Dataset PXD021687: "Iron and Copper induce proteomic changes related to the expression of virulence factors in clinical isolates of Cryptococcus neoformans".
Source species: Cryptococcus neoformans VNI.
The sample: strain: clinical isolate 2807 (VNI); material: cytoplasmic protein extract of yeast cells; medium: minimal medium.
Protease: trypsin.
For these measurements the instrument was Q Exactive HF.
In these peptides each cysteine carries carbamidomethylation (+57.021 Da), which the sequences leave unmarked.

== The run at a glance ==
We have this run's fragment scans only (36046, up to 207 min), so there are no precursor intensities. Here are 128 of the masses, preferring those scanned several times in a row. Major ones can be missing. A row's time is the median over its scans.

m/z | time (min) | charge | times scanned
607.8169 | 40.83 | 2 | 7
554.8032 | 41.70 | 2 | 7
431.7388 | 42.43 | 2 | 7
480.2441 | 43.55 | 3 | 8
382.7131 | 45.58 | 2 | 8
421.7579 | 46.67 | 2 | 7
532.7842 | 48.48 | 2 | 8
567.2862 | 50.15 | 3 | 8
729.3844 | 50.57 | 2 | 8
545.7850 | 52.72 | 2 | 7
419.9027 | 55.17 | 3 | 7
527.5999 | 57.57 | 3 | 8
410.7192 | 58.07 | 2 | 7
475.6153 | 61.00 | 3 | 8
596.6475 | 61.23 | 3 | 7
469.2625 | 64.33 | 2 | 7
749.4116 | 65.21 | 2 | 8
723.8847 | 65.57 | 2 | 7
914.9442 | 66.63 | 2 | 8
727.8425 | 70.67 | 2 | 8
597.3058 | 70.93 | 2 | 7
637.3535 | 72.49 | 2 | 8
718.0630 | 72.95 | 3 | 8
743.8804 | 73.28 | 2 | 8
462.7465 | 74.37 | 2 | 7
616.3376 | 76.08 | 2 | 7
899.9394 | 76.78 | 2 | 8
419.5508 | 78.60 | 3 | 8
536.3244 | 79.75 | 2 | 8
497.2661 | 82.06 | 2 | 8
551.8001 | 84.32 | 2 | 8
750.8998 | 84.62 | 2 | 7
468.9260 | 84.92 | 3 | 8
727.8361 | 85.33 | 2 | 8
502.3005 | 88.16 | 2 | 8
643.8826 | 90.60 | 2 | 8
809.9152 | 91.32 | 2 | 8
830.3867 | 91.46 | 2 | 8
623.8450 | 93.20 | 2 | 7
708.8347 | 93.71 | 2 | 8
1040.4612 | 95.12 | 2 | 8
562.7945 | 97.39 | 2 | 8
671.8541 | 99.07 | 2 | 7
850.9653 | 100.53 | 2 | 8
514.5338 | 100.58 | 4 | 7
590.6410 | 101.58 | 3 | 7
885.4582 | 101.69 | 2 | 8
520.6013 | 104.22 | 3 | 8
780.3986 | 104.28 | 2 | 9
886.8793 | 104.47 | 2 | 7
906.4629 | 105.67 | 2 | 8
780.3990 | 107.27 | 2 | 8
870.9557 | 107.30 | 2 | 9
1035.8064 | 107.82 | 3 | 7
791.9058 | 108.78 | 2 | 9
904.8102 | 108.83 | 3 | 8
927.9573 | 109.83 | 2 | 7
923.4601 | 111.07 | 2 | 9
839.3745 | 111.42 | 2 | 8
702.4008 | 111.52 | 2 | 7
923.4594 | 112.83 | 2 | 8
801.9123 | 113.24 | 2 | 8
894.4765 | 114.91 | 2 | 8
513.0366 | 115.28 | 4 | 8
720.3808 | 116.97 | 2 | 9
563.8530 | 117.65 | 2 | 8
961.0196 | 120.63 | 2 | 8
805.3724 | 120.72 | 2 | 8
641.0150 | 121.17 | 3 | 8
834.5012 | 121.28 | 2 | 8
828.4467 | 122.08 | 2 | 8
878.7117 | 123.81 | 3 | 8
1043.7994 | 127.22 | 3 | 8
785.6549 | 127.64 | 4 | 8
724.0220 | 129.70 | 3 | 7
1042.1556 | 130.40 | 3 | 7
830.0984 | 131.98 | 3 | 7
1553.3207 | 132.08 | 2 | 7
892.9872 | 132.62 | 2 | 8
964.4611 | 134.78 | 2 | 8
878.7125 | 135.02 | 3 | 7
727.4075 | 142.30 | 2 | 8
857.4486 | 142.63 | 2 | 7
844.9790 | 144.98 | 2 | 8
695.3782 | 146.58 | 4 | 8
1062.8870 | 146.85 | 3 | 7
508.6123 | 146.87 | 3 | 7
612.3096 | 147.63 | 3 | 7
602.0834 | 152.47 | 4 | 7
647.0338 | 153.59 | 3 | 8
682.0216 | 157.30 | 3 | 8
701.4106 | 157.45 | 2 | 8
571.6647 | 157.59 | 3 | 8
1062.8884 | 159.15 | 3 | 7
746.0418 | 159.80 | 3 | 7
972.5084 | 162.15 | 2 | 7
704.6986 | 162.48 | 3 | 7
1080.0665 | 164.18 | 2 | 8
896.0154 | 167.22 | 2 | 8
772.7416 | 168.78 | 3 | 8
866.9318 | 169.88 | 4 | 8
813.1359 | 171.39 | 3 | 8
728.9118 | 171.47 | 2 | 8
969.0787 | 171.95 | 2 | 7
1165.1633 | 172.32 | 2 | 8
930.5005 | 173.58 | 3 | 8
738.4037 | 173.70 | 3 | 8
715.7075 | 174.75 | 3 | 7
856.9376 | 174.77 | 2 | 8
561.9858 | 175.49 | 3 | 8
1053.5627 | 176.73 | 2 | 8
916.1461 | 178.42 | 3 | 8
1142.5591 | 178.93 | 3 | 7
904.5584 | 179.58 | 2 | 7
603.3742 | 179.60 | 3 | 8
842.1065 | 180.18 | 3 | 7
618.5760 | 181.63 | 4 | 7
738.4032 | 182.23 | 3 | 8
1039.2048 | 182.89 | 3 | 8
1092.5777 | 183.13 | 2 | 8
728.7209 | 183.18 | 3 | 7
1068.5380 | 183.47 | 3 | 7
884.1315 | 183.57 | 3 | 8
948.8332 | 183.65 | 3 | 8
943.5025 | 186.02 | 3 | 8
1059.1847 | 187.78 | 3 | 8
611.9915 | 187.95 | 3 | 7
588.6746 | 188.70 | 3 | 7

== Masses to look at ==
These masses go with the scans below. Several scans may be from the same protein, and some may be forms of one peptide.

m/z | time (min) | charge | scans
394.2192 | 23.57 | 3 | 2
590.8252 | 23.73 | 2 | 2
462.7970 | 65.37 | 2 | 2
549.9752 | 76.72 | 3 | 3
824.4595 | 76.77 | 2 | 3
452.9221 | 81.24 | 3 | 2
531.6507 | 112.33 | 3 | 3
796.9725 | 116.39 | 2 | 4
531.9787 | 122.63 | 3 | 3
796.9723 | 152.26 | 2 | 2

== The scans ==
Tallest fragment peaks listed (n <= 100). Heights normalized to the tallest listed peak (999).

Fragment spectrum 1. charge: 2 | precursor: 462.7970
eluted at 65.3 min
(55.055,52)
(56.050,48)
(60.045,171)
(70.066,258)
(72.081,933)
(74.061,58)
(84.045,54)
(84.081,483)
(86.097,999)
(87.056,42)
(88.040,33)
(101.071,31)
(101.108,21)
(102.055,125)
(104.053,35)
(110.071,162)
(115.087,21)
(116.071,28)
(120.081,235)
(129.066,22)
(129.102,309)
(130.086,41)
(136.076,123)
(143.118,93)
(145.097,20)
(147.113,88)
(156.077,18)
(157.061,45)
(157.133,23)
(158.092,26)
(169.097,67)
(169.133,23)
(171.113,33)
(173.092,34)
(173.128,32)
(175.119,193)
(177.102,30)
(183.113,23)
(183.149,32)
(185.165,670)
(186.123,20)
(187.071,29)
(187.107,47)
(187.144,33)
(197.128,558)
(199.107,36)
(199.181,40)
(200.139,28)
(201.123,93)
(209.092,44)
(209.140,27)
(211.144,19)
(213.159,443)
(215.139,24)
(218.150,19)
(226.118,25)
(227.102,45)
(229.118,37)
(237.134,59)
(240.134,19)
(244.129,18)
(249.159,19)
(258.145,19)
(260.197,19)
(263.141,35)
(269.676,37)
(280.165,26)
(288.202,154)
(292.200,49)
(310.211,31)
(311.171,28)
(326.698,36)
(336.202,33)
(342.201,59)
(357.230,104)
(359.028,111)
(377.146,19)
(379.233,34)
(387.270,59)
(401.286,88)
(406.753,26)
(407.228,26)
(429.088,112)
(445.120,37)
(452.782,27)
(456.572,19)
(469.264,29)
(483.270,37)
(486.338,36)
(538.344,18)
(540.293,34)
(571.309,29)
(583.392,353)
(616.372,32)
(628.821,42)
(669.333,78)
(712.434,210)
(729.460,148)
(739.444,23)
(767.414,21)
Matched peaks:
ion	m/z
L/I immonium	86.097
V immonium	72.081
a2	185.165
int PV	197.128
b2	213.159
y5	583.392
P immonium	70.066
y6	712.434
y1	175.119
y2	288.202
E immonium	102.055
int VE-CO	201.123
y3	387.270
b3	342.201
E-H2O immonium	84.045
y5++	292.200
int EP	227.102
int EP-H2O	209.092
int VE	229.118
int EP-CO	199.107
y4	486.338
y1-NH3	158.092
int PV-CO	169.133
Putative IDs:
1. LVEPVVLR (very strong, 99%)
Source protein: Small subunit ribosomal protein S16 (CNAG_03780, J9VFY8)

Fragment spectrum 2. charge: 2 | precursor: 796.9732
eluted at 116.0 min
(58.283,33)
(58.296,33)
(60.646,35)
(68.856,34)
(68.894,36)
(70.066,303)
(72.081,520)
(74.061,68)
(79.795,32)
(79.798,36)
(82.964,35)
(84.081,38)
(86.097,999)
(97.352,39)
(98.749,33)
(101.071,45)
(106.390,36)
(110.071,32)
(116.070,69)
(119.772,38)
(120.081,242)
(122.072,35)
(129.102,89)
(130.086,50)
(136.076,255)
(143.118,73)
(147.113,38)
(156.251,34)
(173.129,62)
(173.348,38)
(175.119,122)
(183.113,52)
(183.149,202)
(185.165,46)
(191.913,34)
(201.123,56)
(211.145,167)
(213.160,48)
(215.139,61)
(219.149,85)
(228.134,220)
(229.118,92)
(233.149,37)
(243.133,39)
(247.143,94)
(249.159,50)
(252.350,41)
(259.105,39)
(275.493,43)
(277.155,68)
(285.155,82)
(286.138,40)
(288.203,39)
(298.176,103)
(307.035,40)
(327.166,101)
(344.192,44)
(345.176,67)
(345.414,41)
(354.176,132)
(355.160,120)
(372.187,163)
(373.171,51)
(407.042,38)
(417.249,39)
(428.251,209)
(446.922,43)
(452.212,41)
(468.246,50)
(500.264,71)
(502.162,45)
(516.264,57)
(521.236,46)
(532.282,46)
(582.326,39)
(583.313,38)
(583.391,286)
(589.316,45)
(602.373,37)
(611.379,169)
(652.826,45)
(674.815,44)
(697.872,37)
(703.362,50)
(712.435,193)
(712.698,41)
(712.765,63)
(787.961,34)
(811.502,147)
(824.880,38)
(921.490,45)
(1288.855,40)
Relative to scan 1, this peptide measures about 668.35 Da heavier. Recurring here: that scan's y1, y2, y5 and y6.
Matched peaks:
ion	m/z
L/I immonium	86.097
V immonium	72.081
P immonium	70.066
y5	583.391
b2	228.134
int PI-CO	183.149
y6	712.435
y11++	611.379
int PI	211.145
b4	372.187
y7	811.502
b4-H2O	354.176
y1	175.119
b4-NH3	355.160
int SPI	298.176
int VE	229.118
b3	285.155
int IS-CO	173.129
int IS	201.123
int IS-H2O	183.113
int LV	213.160
int LV-CO	185.165
a4	344.192
b5-NH3	452.212
y2	288.203
b6	582.326
int NGS	259.105
y11-H2O++	602.373
precursor-H2O++	787.961
Putative IDs:
1. LNGSPISLVEPVVLR (very strong, 99%)
Source protein: Small subunit ribosomal protein S16 (CNAG_03780, J9VFY8)

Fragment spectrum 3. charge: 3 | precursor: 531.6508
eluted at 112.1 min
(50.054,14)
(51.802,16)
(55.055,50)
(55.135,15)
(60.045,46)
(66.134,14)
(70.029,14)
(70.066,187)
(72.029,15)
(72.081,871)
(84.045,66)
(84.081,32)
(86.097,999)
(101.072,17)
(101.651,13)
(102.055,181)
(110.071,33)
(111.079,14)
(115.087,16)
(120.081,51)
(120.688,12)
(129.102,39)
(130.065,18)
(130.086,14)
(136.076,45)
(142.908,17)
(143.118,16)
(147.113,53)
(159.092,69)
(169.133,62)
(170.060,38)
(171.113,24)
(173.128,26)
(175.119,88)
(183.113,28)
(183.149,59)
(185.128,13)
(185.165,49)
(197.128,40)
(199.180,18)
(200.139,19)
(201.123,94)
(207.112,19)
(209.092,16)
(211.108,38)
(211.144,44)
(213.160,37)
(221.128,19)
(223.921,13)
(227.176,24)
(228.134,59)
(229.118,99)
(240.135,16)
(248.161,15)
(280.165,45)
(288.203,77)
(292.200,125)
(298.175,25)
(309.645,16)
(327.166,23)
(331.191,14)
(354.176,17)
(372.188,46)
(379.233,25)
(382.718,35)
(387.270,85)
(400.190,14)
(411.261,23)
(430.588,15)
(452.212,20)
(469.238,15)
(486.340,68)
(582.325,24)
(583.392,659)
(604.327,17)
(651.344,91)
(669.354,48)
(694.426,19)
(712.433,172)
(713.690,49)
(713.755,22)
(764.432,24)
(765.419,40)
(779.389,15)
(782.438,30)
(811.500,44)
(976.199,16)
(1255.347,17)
Same neutral mass as scan 2, at another charge, but 4 min earlier. Shared peaks include that scan's b2, b4, b6, y1, y2, y5, y6 and y7.
Matched peaks:
ion	m/z
L/I immonium	86.097
V immonium	72.081
y5	583.392
P immonium	70.066
E immonium	102.055
y6	712.433
y5++	292.200
int VE	229.118
int IS	201.123
b7-H2O	651.344
y1	175.119
y3	387.270
y2	288.203
y4	486.340
E-H2O immonium	84.045
int PV-CO	169.133
int PI-CO	183.149
b2	228.134
int LV-CO	185.165
b7	669.354
S immonium	60.045
b4	372.188
int SPI-H2O	280.165
y7	811.500
int PI	211.144
b8-NH3	765.419
int PV	197.128
b2-NH3	211.108
int LV	213.160
b8	782.438
int IS-H2O	183.113
int IS-CO	173.128
int SPI	298.175
b6	582.325
b8-H2O	764.432
int PISL	411.261
b5-NH3	452.212
a2	200.139
y6-H2O	694.426
b4-H2O	354.176
b5	469.238
Putative IDs:
1. LNGSPISLVEPVVLR (very strong, 99%)
Source protein: Small subunit ribosomal protein S16 (CNAG_03780, J9VFY8)

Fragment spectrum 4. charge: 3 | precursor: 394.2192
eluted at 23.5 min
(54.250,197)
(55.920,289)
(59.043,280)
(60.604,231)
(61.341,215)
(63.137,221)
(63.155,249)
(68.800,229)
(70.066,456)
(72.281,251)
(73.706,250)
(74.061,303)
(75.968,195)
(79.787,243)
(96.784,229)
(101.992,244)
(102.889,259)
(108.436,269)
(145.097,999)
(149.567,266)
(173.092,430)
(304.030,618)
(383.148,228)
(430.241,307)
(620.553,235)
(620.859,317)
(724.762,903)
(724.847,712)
Matched peaks:
ion	m/z
a2	145.097
P immonium	70.066
b2	173.092
y4	430.241
a1	74.061
Putative IDs:
1. TATAVAHVTPGR (weak, 60%)
Source protein: Small subunit ribosomal protein S16 (CNAG_03780, J9VFY8), if the peptide is right

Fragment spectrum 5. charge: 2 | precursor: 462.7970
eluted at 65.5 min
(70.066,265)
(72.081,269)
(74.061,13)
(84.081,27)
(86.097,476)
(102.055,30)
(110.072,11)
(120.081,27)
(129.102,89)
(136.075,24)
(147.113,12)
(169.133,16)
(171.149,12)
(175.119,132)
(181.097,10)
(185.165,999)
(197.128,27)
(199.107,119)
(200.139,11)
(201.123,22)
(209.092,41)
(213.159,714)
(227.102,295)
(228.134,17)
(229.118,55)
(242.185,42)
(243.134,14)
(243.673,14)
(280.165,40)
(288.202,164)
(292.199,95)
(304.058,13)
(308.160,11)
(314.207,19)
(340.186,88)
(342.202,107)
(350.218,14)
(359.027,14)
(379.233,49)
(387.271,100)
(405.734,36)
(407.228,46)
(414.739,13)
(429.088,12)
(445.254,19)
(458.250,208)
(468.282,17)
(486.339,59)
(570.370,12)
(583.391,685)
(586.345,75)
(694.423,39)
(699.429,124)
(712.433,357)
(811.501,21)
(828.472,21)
The same precursor as scan 1 and at about the same time. Shared peaks include scan 1's b3, y1, y2, y3, y4, y5, y5++ and y6.
Matched peaks:
ion	m/z
a2	185.165
b2	213.159
y5	583.391
L/I immonium	86.097
y6	712.433
int EP	227.102
V immonium	72.081
P immonium	70.066
y2	288.202
y1	175.119
int EP-CO	199.107
b3	342.202
y3	387.271
y5++	292.199
y4	486.339
int VE	229.118
int EP-H2O	209.092
y6-H2O	694.423
E immonium	102.055
int PV	197.128
int VE-CO	201.123
y7	811.501
a3	314.207
int PV-CO	169.133
y4++	243.673
Putative IDs:
1. LVEPVVLR (very strong, 99%)
Source protein: Small subunit ribosomal protein S16 (CNAG_03780, J9VFY8)

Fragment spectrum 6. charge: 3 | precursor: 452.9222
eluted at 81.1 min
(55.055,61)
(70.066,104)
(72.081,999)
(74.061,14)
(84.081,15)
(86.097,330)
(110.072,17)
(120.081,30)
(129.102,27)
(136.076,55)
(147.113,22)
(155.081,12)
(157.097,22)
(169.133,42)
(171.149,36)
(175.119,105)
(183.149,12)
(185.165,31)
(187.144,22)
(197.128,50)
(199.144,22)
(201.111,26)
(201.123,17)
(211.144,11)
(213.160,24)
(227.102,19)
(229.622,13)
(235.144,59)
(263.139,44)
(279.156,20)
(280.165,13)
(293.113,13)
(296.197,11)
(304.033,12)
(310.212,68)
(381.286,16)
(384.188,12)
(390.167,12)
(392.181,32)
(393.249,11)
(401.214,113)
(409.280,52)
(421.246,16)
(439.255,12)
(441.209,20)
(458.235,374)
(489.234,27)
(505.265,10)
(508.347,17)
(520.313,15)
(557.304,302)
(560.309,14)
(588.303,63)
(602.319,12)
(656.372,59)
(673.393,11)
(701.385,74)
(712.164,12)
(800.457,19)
Matched peaks:
ion	m/z
V immonium	72.081
y4	458.235
L/I immonium	86.097
y5	557.304
y3	401.214
y1	175.119
P immonium	70.066
b6	701.385
int PVL	310.212
b5	588.303
y6	656.372
a2	235.144
Y immonium	136.076
int PVLV	409.280
int PV	197.128
b2	263.139
int PV-CO	169.133
int VV-CO	171.149
b3	392.181
int VL-CO	185.165
b4	489.234
int VG-CO	129.102
y3++	201.111
int VL	213.160
int VG	157.097
int VV	199.144
y5++	279.156
y4-NH3	441.209
b7	800.457
int EP	227.102
int PVLVV	508.347
a5	560.309
y4++	229.622
int YE	293.113
int YEP	390.167
int EPVL	439.255
int GP	155.081
y3-NH3	384.188
a6	673.393
Putative IDs:
1. VYEPVLVVGPER (very strong, 99%)
Source protein: Small subunit ribosomal protein S16 (CNAG_03780, J9VFY8)

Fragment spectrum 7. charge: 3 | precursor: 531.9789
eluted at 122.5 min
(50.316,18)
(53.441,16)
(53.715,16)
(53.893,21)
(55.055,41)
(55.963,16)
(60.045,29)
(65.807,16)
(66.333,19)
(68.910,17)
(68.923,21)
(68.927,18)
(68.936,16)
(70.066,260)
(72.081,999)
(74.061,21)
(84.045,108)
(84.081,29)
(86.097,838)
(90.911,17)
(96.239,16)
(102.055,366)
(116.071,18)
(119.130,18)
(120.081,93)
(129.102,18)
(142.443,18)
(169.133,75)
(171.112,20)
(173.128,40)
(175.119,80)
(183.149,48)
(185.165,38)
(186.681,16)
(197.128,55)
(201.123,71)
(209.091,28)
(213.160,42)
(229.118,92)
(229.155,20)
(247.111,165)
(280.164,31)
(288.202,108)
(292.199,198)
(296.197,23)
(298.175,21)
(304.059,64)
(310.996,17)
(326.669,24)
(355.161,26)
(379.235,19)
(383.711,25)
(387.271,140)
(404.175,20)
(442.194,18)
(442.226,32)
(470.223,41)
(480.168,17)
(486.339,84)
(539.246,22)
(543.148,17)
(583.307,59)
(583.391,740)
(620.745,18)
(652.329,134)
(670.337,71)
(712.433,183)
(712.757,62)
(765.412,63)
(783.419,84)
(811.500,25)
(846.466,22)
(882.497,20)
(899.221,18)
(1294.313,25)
Compared with scan 2, the neutral mass is about 0.98 Da heavier. Shared peaks include that scan's y1, y2, y5, y6 and y7. Shifted by that mass: scan 2's b2 to 229.118, b6 to 583.307.
Matched peaks:
ion	m/z
V immonium	72.081
L/I immonium	86.097
y5	583.391
E immonium	102.055
P immonium	70.066
y5++	292.199
y6	712.433
y3	387.271
b7-H2O	652.329
y2	288.202
E-H2O immonium	84.045
b2	229.118
b8	783.419
y4	486.339
y1	175.119
int PV-CO	169.133
b7	670.337
a2	201.123
b8-H2O	765.412
b6	583.307
int PV	197.128
int LV	213.160
b5	470.223
int LV-CO	185.165
a5	442.226
int SPI-H2O	280.164
S immonium	60.045
b4-H2O	355.161
y7	811.500
int PVV	296.197
int SPI	298.175
b9	882.497
Putative IDs:
1. LN(deam)GSPISLVEPVVLR (very strong, 98%)
Source protein: Small subunit ribosomal protein S16 (CNAG_03780, J9VFY8)

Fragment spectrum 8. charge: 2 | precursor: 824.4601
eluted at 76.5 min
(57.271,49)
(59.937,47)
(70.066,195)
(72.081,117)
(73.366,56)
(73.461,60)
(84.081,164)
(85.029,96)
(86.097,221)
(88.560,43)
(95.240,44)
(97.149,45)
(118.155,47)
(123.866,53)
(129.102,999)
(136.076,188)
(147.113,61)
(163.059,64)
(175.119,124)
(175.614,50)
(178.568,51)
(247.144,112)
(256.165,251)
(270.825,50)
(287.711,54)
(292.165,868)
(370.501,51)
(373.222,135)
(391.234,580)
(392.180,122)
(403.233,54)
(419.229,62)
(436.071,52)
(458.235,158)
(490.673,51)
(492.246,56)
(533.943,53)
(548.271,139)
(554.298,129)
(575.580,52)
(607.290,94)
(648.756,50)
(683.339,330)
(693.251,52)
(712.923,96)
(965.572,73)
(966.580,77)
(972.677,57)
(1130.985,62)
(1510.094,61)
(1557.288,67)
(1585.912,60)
Against scan 6, this peptide measures about 291.16 Da heavier. Recurring here: scan 6's y1 and y4. Moved by the same mass: scan 6's b2 to 554.298 (b4 here), b3 to 683.339 (b5 here).
Matched peaks:
ion	m/z
b2	292.165
b3	391.234
b5	683.339
int VVG	256.165
L/I immonium	86.097
P immonium	70.066
Y immonium	136.076
K-NH3 immonium	84.081
y4	458.235
b3-H2O	373.222
b4	554.298
y1	175.119
int VYE	392.180
V immonium	72.081
y9 isotope	966.580
y9	965.572
Putative IDs:
1. YKVYEPVLVVGPER (strong, 90%)
Source protein: Small subunit ribosomal protein S16 (CNAG_03780, J9VFY8)

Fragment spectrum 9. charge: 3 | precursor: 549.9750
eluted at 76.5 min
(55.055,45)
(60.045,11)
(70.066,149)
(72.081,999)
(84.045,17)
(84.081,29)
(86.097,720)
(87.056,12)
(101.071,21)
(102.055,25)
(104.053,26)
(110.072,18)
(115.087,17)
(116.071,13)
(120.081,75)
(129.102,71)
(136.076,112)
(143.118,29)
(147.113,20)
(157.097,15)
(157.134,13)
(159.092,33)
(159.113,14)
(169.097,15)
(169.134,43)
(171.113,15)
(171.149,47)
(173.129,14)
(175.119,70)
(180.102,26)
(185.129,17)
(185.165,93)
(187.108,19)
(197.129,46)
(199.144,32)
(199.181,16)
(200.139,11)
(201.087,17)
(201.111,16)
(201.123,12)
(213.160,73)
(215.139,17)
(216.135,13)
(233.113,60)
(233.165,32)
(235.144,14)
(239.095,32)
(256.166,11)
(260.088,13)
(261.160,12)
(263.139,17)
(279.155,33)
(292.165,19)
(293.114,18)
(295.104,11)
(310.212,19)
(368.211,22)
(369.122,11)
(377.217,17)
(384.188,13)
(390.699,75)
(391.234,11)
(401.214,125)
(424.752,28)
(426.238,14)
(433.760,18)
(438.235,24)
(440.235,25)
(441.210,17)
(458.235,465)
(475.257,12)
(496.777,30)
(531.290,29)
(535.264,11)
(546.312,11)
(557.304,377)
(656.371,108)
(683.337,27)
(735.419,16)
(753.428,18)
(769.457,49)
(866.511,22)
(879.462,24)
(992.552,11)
Same neutral mass as scan 8, in a different charge state and at about the same time. Recurring here: that scan's b2, b3, b5, y1 and y4.
Matched peaks:
ion	m/z
V immonium	72.081
L/I immonium	86.097
y4	458.235
y5	557.304
P immonium	70.066
y3	401.214
Y immonium	136.076
y6	656.371
int VL-CO	185.165
b6++	390.699
int VL	213.160
int VG-CO	129.102
y1	175.119
y7	769.457
int VV-CO	171.149
int PV	197.129
int PV-CO	169.134
y5++	279.155
int VV	199.144
b8++	496.777
K-NH3 immonium	84.081
b5	683.337
b7++	440.235
E immonium	102.055
b7	879.462
b2	292.165
int PVL	310.212
int YE	293.114
y4-NH3	441.210
int VY	263.139
E-H2O immonium	84.045
y3++	201.111
int VG	157.097
int VY-CO	235.144
y3-NH3	384.188
b9++	546.312
b8	992.552
b3	391.234
int VVG	256.166
Putative IDs:
1. YKVYEPVLVVGPER (very strong, 99%)
Source protein: Small subunit ribosomal protein S16 (CNAG_03780, J9VFY8)

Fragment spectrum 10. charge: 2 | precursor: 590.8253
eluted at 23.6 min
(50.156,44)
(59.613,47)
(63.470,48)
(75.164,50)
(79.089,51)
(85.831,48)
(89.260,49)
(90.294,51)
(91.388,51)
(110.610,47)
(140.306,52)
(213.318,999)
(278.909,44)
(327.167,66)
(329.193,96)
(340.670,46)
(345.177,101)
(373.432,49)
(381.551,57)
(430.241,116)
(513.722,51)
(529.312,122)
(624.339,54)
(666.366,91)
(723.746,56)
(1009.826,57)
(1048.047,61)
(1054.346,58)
Matched peaks:
ion	m/z
y5	529.312
y4	430.241
b4	345.177
y3	329.193
y6	666.366
b4-H2O	327.167
Putative IDs:
1. TATAVAHVTPGR (strong, 90%)
Source protein: Small subunit ribosomal protein S16 (CNAG_03780, J9VFY8)

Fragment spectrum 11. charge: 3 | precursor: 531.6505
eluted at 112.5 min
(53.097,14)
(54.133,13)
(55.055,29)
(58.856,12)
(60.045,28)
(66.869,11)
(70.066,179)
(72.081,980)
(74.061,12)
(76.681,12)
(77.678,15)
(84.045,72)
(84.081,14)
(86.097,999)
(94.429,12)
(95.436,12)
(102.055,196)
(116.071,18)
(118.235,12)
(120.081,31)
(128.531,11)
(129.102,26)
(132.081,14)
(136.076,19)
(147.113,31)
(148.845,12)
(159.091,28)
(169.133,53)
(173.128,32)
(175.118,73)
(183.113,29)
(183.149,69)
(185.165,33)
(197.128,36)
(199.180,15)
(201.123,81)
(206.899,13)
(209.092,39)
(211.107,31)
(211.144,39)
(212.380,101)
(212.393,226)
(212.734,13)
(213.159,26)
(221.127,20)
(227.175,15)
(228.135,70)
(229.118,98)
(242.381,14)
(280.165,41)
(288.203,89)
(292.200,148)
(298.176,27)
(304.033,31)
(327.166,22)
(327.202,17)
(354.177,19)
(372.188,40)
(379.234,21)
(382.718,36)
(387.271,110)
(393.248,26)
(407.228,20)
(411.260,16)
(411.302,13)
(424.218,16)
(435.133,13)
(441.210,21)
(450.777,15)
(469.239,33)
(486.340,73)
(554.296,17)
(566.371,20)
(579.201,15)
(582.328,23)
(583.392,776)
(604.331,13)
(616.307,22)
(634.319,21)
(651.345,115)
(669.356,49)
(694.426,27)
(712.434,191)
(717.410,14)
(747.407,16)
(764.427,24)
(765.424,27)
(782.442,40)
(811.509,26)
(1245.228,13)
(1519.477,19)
Same precursor as scan 3 and at about the same time. Recurring here: scan 3's y1, y2, y3, y4, y5, y5++, y6 and y7.
Matched peaks:
ion	m/z
L/I immonium	86.097
V immonium	72.081
y5	583.392
E immonium	102.055
y6	712.434
P immonium	70.066
y5++	292.200
b7-H2O	651.345
y3	387.271
int VE	229.118
y2	288.203
int IS	201.123
y4	486.340
y1	175.118
E-H2O immonium	84.045
b2	228.135
int PI-CO	183.149
int PV-CO	169.133
b7	669.356
int SPI-H2O	280.165
b8	782.442
b4	372.188
int PI	211.144
int PV	197.128
int LV-CO	185.165
b5	469.239
int IS-CO	173.128
b2-NH3	211.107
int IS-H2O	183.113
S immonium	60.045
y6-H2O	694.426
int SPI	298.176
y7	811.509
int LV	213.159
b8-H2O	764.427
b6	582.328
y5-NH3	566.371
b4-H2O	354.177
int PISL	411.260
Putative IDs:
1. LNGSPISLVEPVVLR (very strong, 99%)
Source protein: Small subunit ribosomal protein S16 (CNAG_03780, J9VFY8)

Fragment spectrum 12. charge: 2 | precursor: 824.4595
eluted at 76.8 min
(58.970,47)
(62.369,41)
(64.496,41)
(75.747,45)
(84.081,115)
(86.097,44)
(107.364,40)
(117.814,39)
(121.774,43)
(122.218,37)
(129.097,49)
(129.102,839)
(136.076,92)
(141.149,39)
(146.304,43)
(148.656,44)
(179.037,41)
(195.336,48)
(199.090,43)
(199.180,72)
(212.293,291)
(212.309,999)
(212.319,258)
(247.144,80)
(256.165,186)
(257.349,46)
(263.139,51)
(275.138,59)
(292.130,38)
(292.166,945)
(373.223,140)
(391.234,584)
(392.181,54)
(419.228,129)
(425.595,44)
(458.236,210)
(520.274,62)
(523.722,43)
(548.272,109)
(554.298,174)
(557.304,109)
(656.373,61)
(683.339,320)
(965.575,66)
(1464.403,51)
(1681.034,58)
The same precursor as scan 8 and at about the same time. Recurring here: that scan's b2, b3, b4, b5, y4 and y9.
Matched peaks:
ion	m/z
b2	292.166
b3	391.234
b5	683.339
y4	458.236
int VVG	256.165
b4	554.298
b3-H2O	373.223
K-NH3 immonium	84.081
y5	557.304
Y immonium	136.076
y9	965.575
int KVYE	520.274
y6	656.373
b2-NH3	275.138
int VYE	392.181
int VY	263.139
L/I immonium	86.097
Putative IDs:
1. YKVYEPVLVVGPER (very strong, 99%)
Source protein: Small subunit ribosomal protein S16 (CNAG_03780, J9VFY8)

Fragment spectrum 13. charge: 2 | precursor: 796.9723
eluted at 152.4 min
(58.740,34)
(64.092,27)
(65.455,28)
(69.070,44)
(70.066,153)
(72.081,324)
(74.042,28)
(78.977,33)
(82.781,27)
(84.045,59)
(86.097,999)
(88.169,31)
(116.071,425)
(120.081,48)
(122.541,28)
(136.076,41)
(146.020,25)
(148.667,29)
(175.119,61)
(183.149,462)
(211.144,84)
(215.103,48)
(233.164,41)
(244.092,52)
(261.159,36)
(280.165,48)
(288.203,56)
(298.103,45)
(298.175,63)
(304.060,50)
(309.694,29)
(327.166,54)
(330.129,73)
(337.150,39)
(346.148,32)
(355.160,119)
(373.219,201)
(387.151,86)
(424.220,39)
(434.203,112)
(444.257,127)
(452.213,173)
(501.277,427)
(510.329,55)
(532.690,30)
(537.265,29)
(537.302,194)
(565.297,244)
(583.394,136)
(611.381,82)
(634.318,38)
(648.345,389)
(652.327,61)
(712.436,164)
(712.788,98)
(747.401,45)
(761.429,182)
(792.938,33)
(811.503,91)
Same neutral mass as scan 11, at another charge, but 40 min later. Shared peaks include that scan's y1, y2, y5, y6 and y7.
Matched peaks:
ion	m/z
L/I immonium	86.097
V immonium	72.081
b6-NH3	565.297
b5-NH3	452.213
y6	712.436
P immonium	70.066
y5	583.394
b4-NH3	355.160
y7	811.503
y11++	611.381
int SPI	298.175
b7-NH3	652.327
y1	175.119
E-H2O immonium	84.045
y2	288.203
int PISLV	510.329
int SPI-H2O	280.165
Putative IDs:
1. LNGSPISLVEPVVLR (strong, 90%)
Source protein: Small subunit ribosomal protein S16 (CNAG_03780, J9VFY8)

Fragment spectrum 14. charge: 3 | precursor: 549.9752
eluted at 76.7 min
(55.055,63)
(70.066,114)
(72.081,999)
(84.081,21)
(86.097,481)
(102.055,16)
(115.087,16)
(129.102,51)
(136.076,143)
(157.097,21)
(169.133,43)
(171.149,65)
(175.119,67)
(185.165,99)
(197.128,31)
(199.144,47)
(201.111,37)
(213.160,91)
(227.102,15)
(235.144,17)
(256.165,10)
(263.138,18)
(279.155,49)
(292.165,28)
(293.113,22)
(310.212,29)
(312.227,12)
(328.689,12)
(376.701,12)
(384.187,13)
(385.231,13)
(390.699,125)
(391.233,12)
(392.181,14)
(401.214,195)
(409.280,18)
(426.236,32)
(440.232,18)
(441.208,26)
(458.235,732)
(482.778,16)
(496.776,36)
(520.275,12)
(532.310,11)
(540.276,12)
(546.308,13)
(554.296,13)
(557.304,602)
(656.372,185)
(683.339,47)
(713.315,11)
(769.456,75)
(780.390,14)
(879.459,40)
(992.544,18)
The same precursor as scan 9 and at about the same time. Shared peaks include that scan's y1, y3, y3++, y4, y5, y5++, y6 and y7.
Matched peaks:
ion	m/z
V immonium	72.081
y4	458.235
y5	557.304
L/I immonium	86.097
y3	401.214
y6	656.372
Y immonium	136.076
b6++	390.699
P immonium	70.066
int VL-CO	185.165
int VL	213.160
y7	769.456
y1	175.119
int VV-CO	171.149
int VG-CO	129.102
y5++	279.155
b5	683.339
int VV	199.144
int PV-CO	169.133
b7	879.459
y3++	201.111
b8++	496.776
int PV	197.128
int PVL	310.212
b2	292.165
y4-NH3	441.208
int YE	293.113
int VG	157.097
K-NH3 immonium	84.081
b7++	440.232
b8	992.544
int VY	263.138
int PVLV	409.280
int VY-CO	235.144
E immonium	102.055
int EP	227.102
b6	780.390
int VYE	392.181
b9++	546.308
y3-NH3	384.187
b4	554.296
y7++	385.231
y5-NH3	540.276
int VLV	312.227
b3	391.233
y6++	328.689
int KVYE	520.275
int VVG	256.165
Putative IDs:
1. YKVYEPVLVVGPER (very strong, 99%)
Source protein: Small subunit ribosomal protein S16 (CNAG_03780, J9VFY8)

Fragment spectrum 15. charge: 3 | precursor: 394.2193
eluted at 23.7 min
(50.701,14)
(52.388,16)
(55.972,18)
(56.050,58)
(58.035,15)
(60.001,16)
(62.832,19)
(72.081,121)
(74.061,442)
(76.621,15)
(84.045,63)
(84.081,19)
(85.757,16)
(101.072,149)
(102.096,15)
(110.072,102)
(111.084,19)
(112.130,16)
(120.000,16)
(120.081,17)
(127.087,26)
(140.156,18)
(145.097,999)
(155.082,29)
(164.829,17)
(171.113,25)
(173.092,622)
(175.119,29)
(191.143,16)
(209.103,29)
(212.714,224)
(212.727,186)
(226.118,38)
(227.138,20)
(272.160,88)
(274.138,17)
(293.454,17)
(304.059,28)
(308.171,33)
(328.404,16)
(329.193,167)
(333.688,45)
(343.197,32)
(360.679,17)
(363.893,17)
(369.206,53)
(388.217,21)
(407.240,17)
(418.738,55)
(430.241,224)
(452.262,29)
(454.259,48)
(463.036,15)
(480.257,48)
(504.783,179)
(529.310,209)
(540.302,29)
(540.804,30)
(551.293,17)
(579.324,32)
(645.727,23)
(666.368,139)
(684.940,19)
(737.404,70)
The same neutral mass as scan 10, at another charge and at about the same time. Shared peaks include scan 10's y3, y4, y5 and y6.
Matched peaks:
ion	m/z
a2	145.097
b2	173.092
a1	74.061
y4	430.241
y5	529.310
y10++	504.783
y3	329.193
y6	666.368
V immonium	72.081
H immonium	110.072
int TAV	272.160
y7	737.404
y8++	418.738
y7++	369.206
y9++	454.259
y6++	333.688
int VAH	308.171
int ATAV	343.197
y11++ isotope	540.804
y1	175.119
int AH	209.103
y11++	540.302
b2-H2O	155.082
int AV	171.113
precursor-H2O+++	388.217
int VAHV	407.240
b3	274.138
Putative IDs:
1. TATAVAHVTPGR (very strong, 99%)
Source protein: Small subunit ribosomal protein S16 (CNAG_03780, J9VFY8)

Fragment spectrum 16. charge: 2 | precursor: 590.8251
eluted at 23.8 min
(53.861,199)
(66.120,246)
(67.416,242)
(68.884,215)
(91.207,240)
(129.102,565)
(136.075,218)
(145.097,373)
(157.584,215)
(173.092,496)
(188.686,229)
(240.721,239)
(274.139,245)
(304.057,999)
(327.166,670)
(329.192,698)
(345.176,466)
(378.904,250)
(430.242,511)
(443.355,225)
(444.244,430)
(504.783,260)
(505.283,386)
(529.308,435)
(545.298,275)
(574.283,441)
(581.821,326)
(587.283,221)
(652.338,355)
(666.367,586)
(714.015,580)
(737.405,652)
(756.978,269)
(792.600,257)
The same precursor as scan 10 and at about the same time. Shared peaks include scan 10's b4, y3, y4, y5 and y6.
Matched peaks:
ion	m/z
y3	329.192
b4-H2O	327.166
y7	737.405
y6	666.367
y4	430.242
b2	173.092
b4	345.176
y5	529.308
b5	444.244
a2	145.097
b7	652.338
precursor-H2O++	581.821
y10++	504.783
b3	274.139
Putative IDs:
1. TATAVAHVTPGR (very strong, 99%)
Source protein: Small subunit ribosomal protein S16 (CNAG_03780, J9VFY8)

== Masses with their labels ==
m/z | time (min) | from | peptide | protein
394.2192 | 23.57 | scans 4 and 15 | TATAVAHVTPGR | Small subunit ribosomal protein S16 (J9VFY8)
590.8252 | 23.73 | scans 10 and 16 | TATAVAHVTPGR | Small subunit ribosomal protein S16 (J9VFY8)
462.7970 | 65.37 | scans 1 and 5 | LVEPVVLR | Small subunit ribosomal protein S16 (J9VFY8)
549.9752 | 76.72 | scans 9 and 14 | YKVYEPVLVVGPER | Small subunit ribosomal protein S16 (J9VFY8)
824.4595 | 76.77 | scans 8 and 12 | YKVYEPVLVVGPER | Small subunit ribosomal protein S16 (J9VFY8)
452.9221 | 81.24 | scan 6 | VYEPVLVVGPER | Small subunit ribosomal protein S16 (J9VFY8)
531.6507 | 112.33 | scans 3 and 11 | LNGSPISLVEPVVLR | Small subunit ribosomal protein S16 (J9VFY8)
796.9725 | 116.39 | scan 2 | LNGSPISLVEPVVLR | Small subunit ribosomal protein S16 (J9VFY8)
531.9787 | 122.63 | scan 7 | LN(deam)GSPISLVEPVVLR | Small subunit ribosomal protein S16 (J9VFY8)
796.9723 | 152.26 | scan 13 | LNGSPISLVEPVVLR | Small subunit ribosomal protein S16 (J9VFY8)

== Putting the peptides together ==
- Scans 1, 2, 3, 5, 6, 7, 8, 9, 10, 11, 12, 13, 14, 15 and 16: 5 peptides of Small subunit ribosomal protein S16 (CNAG_03780, J9VFY8). These scans cover residues 12-23 and 28-56 of its 140 residues. Scan 4 may belong here too.